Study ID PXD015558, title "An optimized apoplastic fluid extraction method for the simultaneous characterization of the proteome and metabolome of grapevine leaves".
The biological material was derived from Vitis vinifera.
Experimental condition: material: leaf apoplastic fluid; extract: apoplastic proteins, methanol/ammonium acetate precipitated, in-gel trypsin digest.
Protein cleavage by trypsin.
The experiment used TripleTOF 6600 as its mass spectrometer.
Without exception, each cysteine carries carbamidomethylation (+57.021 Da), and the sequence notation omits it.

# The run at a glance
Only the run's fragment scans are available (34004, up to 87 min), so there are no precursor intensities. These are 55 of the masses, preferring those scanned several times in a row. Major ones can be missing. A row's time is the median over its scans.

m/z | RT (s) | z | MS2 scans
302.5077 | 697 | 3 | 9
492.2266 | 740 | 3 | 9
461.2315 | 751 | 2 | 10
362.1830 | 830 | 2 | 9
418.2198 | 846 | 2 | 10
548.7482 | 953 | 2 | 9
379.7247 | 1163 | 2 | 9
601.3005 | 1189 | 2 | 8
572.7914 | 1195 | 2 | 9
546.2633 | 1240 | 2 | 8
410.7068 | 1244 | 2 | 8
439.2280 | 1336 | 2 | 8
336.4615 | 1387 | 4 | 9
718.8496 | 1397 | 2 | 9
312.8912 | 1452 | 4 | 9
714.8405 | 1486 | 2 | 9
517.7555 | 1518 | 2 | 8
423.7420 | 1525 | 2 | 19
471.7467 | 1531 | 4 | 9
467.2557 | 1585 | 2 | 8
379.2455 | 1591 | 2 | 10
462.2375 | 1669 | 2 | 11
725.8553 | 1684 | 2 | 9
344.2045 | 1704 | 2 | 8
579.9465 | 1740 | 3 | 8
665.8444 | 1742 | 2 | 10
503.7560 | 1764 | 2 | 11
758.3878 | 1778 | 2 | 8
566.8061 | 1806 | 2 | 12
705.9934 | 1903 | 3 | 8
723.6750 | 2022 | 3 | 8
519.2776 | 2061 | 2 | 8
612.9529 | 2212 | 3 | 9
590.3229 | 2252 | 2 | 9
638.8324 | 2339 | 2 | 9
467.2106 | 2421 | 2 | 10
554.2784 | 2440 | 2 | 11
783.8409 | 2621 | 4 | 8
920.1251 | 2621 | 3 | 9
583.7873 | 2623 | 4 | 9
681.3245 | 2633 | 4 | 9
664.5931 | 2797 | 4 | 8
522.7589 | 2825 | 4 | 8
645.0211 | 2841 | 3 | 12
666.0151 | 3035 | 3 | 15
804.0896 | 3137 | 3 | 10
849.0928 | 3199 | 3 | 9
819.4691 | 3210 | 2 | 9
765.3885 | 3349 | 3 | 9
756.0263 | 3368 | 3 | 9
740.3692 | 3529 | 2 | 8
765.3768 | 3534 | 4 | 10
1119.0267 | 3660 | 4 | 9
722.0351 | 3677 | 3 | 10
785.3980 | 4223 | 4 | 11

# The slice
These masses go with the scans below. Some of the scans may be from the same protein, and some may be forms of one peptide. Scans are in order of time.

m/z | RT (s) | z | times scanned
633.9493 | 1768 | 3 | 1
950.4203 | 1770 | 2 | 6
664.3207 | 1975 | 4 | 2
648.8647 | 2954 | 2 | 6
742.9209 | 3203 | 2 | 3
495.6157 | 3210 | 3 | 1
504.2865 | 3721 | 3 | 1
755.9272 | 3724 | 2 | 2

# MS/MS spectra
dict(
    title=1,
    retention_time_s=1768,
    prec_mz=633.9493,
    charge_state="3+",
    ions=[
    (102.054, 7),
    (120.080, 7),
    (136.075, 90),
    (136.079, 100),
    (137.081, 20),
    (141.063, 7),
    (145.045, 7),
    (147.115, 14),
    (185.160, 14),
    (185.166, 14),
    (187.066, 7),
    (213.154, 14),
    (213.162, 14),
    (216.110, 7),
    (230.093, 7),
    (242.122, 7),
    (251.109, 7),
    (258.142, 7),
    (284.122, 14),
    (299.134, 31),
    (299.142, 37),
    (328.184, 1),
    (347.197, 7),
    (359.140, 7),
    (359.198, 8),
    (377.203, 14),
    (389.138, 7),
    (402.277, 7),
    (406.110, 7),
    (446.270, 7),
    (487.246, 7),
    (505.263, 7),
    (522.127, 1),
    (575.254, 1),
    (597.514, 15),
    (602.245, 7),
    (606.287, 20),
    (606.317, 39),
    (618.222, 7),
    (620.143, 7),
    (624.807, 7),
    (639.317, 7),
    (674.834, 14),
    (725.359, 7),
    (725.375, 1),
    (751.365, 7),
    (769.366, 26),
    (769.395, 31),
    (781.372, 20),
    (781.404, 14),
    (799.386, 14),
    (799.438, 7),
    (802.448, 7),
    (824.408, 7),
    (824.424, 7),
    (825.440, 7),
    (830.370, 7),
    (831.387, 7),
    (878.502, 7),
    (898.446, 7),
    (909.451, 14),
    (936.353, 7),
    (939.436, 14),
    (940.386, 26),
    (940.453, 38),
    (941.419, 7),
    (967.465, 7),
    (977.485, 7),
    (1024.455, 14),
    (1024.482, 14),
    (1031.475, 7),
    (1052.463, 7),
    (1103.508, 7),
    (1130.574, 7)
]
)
Peak assignments: [(147.115, "y1"), (377.203, "y3"), (505.263, "y4"), (606.317, "y5"), (769.366, "y6"), (898.446, "y7"), (213.162, "b2"), (830.370, "b7"), (258.142, "y2-18"), (359.198, "y3-18"), (487.246, "y4-18"), (751.365, "y6-18"), (1052.463, "y9-18"), (185.166, "a2"), (102.054, "imm E"), (136.075, "imm Y"), (137.081, "imm Y 13C"), (831.387, "b7 13C")]
Peptide matches: {"IVLCDNDDGEYTQTEK": 0.99}

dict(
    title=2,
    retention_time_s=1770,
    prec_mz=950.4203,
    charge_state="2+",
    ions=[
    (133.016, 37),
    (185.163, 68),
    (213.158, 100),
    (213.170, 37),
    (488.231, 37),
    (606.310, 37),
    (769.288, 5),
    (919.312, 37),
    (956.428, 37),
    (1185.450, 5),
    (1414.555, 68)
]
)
Peak assignments: [(606.310, "y5"), (1185.450, "y10"), (1414.555, "y12"), (213.158, "b2"), (488.231, "y4-17"), (185.163, "a2")]
Peptide matches: {"IVLCDNDDGEYTQTEK": 0.90}

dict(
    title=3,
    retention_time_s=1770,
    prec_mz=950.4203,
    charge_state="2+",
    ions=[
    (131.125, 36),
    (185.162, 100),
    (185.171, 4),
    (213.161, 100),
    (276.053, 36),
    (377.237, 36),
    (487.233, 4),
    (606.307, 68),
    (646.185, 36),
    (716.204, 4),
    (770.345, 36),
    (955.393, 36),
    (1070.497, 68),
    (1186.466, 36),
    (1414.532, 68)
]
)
Same precursor as scan 2 and at about the same time. Recurring here: that scan's b2, y5 and y12.
Peak assignments: [(606.307, "y5"), (1070.497, "y9"), (1414.532, "y12"), (213.161, "b2"), (487.233, "y4-18"), (185.162, "a2")]
Peptide matches: {"IVLCDNDDGEYTQTEK": 0.90}

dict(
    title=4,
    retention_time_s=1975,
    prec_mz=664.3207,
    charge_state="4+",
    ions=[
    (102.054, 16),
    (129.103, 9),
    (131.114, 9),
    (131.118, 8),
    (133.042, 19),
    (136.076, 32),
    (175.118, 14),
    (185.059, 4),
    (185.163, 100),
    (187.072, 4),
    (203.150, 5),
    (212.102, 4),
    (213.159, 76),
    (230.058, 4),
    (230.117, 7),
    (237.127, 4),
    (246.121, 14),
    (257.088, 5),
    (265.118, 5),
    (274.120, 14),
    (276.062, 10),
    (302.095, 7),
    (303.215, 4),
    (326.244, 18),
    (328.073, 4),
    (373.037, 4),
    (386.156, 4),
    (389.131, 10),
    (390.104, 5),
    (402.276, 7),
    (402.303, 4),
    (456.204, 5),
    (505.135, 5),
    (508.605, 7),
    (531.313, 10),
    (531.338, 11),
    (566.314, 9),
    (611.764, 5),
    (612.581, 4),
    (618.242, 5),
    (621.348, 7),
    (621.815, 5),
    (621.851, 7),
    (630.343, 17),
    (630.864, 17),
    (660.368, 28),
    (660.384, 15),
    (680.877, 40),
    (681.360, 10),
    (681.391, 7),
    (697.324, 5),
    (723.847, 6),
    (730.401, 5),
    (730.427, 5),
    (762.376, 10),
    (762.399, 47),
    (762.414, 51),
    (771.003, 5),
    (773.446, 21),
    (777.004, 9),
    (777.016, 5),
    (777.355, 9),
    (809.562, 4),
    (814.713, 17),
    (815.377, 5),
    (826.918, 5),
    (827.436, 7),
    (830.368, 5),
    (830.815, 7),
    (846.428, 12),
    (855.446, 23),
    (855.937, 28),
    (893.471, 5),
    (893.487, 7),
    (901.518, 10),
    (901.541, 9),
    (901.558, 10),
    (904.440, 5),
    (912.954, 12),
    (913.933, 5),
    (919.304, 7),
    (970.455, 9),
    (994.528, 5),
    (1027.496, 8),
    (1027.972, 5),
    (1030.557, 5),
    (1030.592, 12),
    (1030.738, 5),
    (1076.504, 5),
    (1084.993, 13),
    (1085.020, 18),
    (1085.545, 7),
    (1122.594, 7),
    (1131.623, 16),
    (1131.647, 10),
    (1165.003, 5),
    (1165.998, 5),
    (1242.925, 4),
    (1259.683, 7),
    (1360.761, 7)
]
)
Compared with scan 1, this peptide measures about 754.43 Da heavier. The peaks in common include scan 1's b2 and b7. Shifted by that mass: scan 1's y1 to 901.541 (y7 here), y3 to 1131.647 (y9 here), y4 to 1259.683 (y10 here), y5 to 1360.761 (y11 here).
Peak assignments: [(175.118, "y1"), (303.215, "y2"), (402.276, "y3"), (531.313, "y4"), (660.368, "y5"), (773.446, "y6"), (901.541, "y7"), (1030.592, "y8"), (1131.647, "y9"), (566.314, "y9^2"), (1259.683, "y10"), (630.343, "y10^2"), (1360.761, "y11"), (680.877, "y11^2"), (762.414, "y12^2"), (508.605, "y12^3"), (826.918, "y13^2"), (855.446, "y14^2"), (912.954, "y15^2"), (970.455, "y16^2"), (1027.496, "y17^2"), (1084.993, "y18^2"), (1165.003, "y19^2"), (777.016, "y19^3"), (814.713, "y20^3"), (213.159, "b2"), (326.244, "b3"), (830.368, "b7"), (621.348, "y10-18^2"), (621.851, "y10-17^2"), (846.428, "y14-18^2"), (904.440, "y15-17^2"), (1076.504, "y18-17^2"), (697.324, "b6-18"), (185.163, "a2"), (187.072, "int GE"), (212.102, "int TQ-18"), (230.117, "int TQ"), (237.127, "int YT-28"), (246.121, "int LC-28"), (265.118, "int YT"), (274.120, "int LC"), (276.062, "int CD"), (302.095, "int DGE"), (390.104, "int CDN"), (505.135, "int CDND"), (102.054, "imm E"), (133.042, "imm C(cam)"), (136.076, "imm Y"), (777.355, "y19^3 13C"), (855.937, "y14^2 13C")]
Peptide matches: {"IVLCDNDDGEYTQTEKLEEVKR": 0.99}

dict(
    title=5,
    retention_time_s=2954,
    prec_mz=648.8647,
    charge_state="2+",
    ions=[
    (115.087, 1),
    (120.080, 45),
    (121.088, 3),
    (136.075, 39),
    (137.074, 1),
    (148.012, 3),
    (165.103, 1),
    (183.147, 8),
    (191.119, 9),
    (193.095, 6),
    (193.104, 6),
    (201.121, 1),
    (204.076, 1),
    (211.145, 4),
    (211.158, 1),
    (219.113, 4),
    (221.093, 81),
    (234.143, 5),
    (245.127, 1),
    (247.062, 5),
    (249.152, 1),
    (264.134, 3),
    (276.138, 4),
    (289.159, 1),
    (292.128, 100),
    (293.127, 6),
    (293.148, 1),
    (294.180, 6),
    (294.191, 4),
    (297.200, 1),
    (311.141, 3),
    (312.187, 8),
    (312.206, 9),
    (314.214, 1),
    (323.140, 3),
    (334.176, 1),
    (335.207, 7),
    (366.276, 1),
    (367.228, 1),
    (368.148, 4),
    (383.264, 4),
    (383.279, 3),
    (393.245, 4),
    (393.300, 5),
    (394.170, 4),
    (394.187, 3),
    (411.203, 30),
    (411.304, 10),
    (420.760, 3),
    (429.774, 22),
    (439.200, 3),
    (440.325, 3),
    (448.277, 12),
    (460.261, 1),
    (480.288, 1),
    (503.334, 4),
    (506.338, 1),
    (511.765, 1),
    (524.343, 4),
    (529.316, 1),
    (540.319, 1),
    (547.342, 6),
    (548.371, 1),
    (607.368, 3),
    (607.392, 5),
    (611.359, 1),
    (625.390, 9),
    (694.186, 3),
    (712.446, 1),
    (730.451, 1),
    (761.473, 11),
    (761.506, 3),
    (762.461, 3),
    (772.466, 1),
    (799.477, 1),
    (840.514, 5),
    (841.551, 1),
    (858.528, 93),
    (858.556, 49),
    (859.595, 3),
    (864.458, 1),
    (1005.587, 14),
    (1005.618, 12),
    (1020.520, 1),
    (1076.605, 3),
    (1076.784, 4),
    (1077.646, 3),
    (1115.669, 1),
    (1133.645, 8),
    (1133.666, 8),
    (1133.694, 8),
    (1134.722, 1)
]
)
Peak assignments: [(234.143, "y2"), (448.277, "y4"), (547.342, "y5"), (761.473, "y7"), (858.528, "y8"), (429.774, "y8^2"), (1005.587, "y9"), (1076.605, "y10"), (1133.666, "y11"), (221.093, "b2"), (292.128, "b3"), (439.200, "b4"), (840.514, "y8-18"), (420.760, "y8-18^2"), (1115.669, "y11-18"), (193.095, "a2"), (264.134, "a3"), (411.203, "a4"), (183.147, "int PL-28"), (191.119, "int AF-28"), (201.121, "int TV"), (211.145, "int PL"), (219.113, "int AF"), (245.127, "int FP"), (276.138, "int GAF"), (294.180, "int PLT-18"), (312.187, "int PLT"), (524.343, "int PLTVI"), (625.390, "int PLTVIT"), (120.080, "imm F"), (136.075, "imm Y"), (293.127, "b3 13C")]
Peptide matches: {"YGAFPLTVITSK": 0.99}

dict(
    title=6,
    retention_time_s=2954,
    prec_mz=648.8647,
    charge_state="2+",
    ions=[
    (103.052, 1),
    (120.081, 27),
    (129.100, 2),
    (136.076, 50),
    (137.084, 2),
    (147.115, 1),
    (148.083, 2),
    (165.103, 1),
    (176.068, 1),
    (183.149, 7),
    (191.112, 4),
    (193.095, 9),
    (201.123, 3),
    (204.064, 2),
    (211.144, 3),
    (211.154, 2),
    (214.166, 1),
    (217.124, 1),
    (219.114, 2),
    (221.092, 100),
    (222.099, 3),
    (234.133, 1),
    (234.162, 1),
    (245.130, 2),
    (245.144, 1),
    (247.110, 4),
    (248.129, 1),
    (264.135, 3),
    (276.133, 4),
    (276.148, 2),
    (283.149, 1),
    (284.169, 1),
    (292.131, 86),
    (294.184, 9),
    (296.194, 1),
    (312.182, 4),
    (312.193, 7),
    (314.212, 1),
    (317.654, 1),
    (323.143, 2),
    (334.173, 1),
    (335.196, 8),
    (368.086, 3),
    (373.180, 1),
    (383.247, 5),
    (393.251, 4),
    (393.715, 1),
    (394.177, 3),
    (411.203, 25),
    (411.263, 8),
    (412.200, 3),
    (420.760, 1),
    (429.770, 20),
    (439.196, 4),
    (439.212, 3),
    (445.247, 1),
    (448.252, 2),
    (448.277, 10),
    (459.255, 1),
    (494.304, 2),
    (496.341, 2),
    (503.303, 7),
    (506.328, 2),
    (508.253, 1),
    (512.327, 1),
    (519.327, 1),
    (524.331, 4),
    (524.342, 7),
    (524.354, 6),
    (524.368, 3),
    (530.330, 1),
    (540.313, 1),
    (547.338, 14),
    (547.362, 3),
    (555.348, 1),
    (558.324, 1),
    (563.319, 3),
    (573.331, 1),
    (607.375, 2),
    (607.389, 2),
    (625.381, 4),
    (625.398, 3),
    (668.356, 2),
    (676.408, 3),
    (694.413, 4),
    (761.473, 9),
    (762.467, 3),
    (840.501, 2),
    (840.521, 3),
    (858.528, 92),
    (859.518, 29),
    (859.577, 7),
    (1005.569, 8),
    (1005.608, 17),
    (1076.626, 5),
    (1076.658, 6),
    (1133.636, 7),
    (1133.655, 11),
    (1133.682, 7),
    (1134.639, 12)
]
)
The same precursor as scan 5 and at about the same time. Shared peaks include that scan's y4, y5, y7, y8, y8^2, y9, y10 and y11.
Peak assignments: [(147.115, "y1"), (335.196, "y3"), (448.277, "y4"), (547.338, "y5"), (761.473, "y7"), (858.528, "y8"), (429.770, "y8^2"), (1005.608, "y9"), (503.303, "y9^2"), (1076.626, "y10"), (1133.655, "y11"), (221.092, "b2"), (292.131, "b3"), (439.196, "b4"), (129.100, "y1-18"), (217.124, "y2-17"), (530.330, "y5-17"), (840.521, "y8-18"), (420.760, "y8-18^2"), (494.304, "y9-18^2"), (558.324, "y11-18^2"), (193.095, "a2"), (264.135, "a3"), (411.203, "a4"), (183.149, "int PL-28"), (201.123, "int TV"), (211.144, "int PL"), (219.114, "int AF"), (245.130, "int FP"), (276.133, "int GAF"), (294.184, "int PLT-18"), (296.194, "int LTV-18"), (312.193, "int PLT"), (314.212, "int LTV"), (411.263, "int PLTV"), (459.255, "int FPLT"), (524.342, "int PLTVI"), (625.398, "int PLTVIT"), (120.081, "imm F"), (136.076, "imm Y"), (222.099, "b2 13C"), (412.200, "a4 13C"), (762.467, "y7 13C"), (859.518, "y8 13C"), (1134.639, "y11 13C")]
Peptide matches: {"YGAFPLTVITSK": 0.99}

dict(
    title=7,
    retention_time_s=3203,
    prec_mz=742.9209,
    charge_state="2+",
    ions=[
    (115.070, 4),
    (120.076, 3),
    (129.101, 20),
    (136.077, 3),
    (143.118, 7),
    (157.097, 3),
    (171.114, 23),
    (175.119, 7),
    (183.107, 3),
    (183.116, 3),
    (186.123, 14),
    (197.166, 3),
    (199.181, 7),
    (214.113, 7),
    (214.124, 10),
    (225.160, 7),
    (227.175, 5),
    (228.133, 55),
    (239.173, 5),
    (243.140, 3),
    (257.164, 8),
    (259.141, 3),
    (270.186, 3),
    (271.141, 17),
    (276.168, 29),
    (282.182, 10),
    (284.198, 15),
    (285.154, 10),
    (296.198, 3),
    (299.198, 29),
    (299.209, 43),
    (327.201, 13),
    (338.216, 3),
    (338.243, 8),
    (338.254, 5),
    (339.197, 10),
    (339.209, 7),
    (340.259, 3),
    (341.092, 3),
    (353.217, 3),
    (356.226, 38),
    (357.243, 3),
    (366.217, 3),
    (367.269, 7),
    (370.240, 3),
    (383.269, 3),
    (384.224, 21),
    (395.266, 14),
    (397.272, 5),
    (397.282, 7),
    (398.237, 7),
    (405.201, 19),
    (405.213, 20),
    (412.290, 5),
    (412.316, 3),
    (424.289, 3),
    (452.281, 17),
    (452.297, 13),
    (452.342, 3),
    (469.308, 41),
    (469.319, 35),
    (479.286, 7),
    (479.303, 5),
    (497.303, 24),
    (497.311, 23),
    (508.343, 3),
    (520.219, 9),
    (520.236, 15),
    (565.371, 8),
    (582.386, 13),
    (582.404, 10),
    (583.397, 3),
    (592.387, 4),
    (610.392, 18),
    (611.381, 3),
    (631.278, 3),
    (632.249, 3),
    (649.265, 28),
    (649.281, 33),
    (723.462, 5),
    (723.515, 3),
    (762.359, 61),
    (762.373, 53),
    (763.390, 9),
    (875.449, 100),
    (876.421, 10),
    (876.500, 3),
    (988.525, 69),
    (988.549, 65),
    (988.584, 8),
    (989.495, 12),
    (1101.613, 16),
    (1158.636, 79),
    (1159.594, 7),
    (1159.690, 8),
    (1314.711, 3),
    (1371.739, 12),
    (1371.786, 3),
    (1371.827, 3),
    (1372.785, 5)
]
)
Peak assignments: [(175.119, "y1"), (276.168, "y2"), (405.213, "y3"), (520.236, "y4"), (649.281, "y5"), (762.359, "y6"), (875.449, "y7"), (988.525, "y8"), (1101.613, "y9"), (1158.636, "y10"), (1314.711, "y12"), (1371.739, "y13"), (171.114, "b2"), (228.133, "b3"), (327.201, "b4"), (384.224, "b5"), (497.311, "b6"), (610.392, "b7"), (723.462, "b8"), (259.141, "y2-17"), (631.278, "y5-18"), (632.249, "y5-17"), (366.217, "b5-18"), (479.303, "b6-18"), (592.387, "b7-18"), (143.118, "a2"), (299.209, "a4"), (356.226, "a5"), (469.308, "a6"), (582.404, "a7"), (129.101, "int GV-28"), (157.097, "int GV"), (199.181, "int LI-28"), (227.175, "int LI"), (270.186, "int VGL"), (271.141, "int GGVG"), (284.198, "int GLI"), (340.259, "int LIL"), (383.269, "int VGLI"), (397.282, "int GLIL"), (583.397, "a7 13C")]
Peptide matches: {"LGGVGLILIEDETR": 0.99}

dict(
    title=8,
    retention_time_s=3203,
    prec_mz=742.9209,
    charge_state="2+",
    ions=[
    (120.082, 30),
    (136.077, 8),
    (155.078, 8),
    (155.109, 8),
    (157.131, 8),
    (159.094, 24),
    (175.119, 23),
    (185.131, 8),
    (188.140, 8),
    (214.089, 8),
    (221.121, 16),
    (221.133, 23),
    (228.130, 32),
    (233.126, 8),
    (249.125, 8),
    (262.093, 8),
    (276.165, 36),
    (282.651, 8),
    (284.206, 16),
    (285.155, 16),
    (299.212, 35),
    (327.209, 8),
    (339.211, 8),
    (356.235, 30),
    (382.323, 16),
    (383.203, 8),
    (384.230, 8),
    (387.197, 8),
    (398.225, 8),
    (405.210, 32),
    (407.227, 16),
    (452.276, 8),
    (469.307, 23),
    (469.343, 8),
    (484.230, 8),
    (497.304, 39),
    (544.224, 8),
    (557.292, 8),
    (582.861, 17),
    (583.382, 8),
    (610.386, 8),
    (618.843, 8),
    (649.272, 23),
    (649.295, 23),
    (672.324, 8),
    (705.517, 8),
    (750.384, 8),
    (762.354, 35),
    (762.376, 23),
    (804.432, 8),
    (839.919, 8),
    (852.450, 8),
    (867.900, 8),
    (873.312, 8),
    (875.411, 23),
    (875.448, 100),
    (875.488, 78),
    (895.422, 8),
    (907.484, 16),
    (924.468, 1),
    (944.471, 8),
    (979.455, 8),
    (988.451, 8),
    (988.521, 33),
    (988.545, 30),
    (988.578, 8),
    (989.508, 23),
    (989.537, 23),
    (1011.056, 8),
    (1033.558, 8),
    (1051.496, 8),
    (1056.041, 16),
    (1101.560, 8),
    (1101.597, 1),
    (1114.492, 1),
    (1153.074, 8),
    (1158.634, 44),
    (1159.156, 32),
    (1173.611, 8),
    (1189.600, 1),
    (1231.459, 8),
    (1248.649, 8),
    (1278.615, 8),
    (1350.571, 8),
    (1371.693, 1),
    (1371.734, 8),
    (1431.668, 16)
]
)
Same precursor as scan 7 and at about the same time. The peaks in common include that scan's y3, y5, y6, y7, y8, y9, y10 and y13.
Peak assignments: [(175.119, "y1"), (276.165, "y2"), (405.210, "y3"), (649.272, "y5"), (762.354, "y6"), (875.448, "y7"), (988.521, "y8"), (1101.597, "y9"), (1158.634, "y10"), (1371.734, "y13"), (228.130, "b3"), (327.209, "b4"), (384.230, "b5"), (497.304, "b6"), (610.386, "b7"), (387.197, "y3-18"), (469.307, "a6"), (989.508, "y8 13C")]
Peptide matches: {"LGGVGLILIEDETR": 0.99}

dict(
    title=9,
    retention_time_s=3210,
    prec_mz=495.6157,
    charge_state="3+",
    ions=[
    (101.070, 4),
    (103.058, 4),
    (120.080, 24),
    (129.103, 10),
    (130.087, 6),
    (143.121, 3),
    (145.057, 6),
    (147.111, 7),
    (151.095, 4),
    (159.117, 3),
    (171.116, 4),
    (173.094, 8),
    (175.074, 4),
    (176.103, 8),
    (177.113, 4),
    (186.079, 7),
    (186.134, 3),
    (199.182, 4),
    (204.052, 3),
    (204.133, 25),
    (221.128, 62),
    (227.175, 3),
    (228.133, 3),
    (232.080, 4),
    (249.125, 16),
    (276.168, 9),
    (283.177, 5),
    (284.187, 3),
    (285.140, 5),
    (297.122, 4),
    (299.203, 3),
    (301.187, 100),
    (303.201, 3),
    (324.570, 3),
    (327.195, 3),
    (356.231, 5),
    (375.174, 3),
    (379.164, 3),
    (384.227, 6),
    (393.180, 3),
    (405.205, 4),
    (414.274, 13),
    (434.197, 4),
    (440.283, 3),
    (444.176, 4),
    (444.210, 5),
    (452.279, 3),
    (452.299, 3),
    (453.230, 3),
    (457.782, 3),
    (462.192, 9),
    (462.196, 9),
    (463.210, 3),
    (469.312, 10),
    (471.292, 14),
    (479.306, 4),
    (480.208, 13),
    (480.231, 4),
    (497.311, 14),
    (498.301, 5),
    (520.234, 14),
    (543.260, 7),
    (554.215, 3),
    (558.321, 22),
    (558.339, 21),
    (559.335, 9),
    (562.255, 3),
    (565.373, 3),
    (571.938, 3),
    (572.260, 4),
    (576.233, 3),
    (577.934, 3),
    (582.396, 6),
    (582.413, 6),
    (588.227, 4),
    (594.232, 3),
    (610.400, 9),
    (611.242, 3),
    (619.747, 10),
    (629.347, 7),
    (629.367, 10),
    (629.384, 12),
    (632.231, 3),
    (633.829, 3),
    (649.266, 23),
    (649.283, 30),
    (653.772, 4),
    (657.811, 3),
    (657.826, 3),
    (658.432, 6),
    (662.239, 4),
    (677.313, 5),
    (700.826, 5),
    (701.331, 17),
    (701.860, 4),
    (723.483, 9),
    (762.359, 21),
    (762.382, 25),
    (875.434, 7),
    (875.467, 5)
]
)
Same neutral mass as scan 7, at another charge and at about the same time. The peaks in common include that scan's b6, b7, y2, y3, y4, y5, y6 and y7.
Peak assignments: [(276.168, "y2"), (405.205, "y3"), (520.234, "y4"), (649.283, "y5"), (762.359, "y6"), (875.434, "y7"), (629.347, "y11^2"), (171.116, "b2"), (228.133, "b3"), (327.195, "b4"), (384.227, "b5"), (497.311, "b6"), (610.400, "b7"), (723.483, "b8"), (632.231, "y5-17"), (479.306, "b6-18"), (143.121, "a2"), (299.203, "a4"), (356.231, "a5"), (469.312, "a6"), (582.396, "a7")]
Peptide matches: {"LGGVGLILIEDETR": 0.99}

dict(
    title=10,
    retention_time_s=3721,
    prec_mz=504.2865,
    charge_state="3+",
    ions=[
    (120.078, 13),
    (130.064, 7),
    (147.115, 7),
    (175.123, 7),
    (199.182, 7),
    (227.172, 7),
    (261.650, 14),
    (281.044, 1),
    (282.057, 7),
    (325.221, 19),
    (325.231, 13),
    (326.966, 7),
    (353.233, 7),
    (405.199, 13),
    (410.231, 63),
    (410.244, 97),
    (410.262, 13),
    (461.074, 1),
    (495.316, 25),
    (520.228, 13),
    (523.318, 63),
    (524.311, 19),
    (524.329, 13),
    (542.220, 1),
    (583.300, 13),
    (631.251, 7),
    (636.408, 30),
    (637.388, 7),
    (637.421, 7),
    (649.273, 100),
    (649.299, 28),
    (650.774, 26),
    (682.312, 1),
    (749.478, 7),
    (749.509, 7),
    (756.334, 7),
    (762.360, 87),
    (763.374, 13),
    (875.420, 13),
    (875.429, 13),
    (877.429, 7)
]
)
Against scan 7, the neutral mass is about 26.01 Da heavier. Recurring here: that scan's y1, y4, y5, y6 and y7. Moved by the same mass: scan 7's b5 to 410.244, b6 to 523.318, b7 to 636.408, b8 to 749.478.
Peak assignments: [(175.123, "y1"), (405.199, "y3"), (520.228, "y4"), (649.273, "y5"), (762.360, "y6"), (875.429, "y7"), (410.244, "b5"), (523.318, "b6"), (636.408, "b7"), (749.478, "b8"), (631.251, "y5-18"), (199.182, "int LI-28"), (227.172, "int LI"), (524.329, "b6 13C"), (637.421, "b7 13C"), (763.374, "y6 13C")]
Peptide matches: {"(+26)-LGGVGLILIEDETR": 0.85}

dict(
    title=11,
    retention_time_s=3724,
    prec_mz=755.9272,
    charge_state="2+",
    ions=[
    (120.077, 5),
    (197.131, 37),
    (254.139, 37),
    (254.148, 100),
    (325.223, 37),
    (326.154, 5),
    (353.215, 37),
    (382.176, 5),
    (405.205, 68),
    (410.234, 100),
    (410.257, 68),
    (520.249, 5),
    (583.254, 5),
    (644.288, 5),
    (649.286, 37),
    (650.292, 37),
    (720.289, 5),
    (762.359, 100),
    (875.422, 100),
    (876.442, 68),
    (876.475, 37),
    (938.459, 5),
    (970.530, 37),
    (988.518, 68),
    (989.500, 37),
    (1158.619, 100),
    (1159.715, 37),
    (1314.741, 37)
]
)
The same neutral mass as scan 10, in a different charge state and at about the same time. The peaks in common include that scan's b5, y3, y5, y6 and y7.
Peak assignments: [(405.205, "y3"), (520.249, "y4"), (649.286, "y5"), (762.359, "y6"), (875.422, "y7"), (988.518, "y8"), (1158.619, "y10"), (1314.741, "y12"), (197.131, "b2"), (254.148, "b3"), (353.215, "b4"), (410.234, "b5"), (970.530, "y8-18"), (325.223, "a4")]
Peptide matches: {"(+26)-LGGVGLILIEDETR": 0.90}

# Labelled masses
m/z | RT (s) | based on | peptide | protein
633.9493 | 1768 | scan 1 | IVLCDNDDGEYTQTEK | CO(2)-response secreted protease (A0ABY9DTG7)
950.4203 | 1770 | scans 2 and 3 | IVLCDNDDGEYTQTEK | CO(2)-response secreted protease (A0ABY9DTG7)
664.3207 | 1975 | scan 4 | IVLCDNDDGEYTQTEKLEEVKR | CO(2)-response secreted protease (A0ABY9DTG7)
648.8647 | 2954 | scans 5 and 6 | YGAFPLTVITSK | CO(2)-response secreted protease (A0ABY9DTG7)
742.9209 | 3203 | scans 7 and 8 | LGGVGLILIEDETR | CO(2)-response secreted protease (A0ABY9DTG7)
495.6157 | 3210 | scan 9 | LGGVGLILIEDETR | CO(2)-response secreted protease (A0ABY9DTG7)
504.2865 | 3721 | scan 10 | (+26)-LGGVGLILIEDETR | CO(2)-response secreted protease (A0ABY9DTG7)
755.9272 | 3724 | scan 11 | (+26)-LGGVGLILIEDETR | CO(2)-response secreted protease (A0ABY9DTG7)

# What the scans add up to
- Scans 1, 2, 3, 4, 5, 6, 7, 8, 9, 10 and 11: 4 peptides of CO(2)-response secreted protease (VitviT2T_027926, A0ABY9DTG7). These scans cover residues 407-442 and 448-459 of its 768 residues.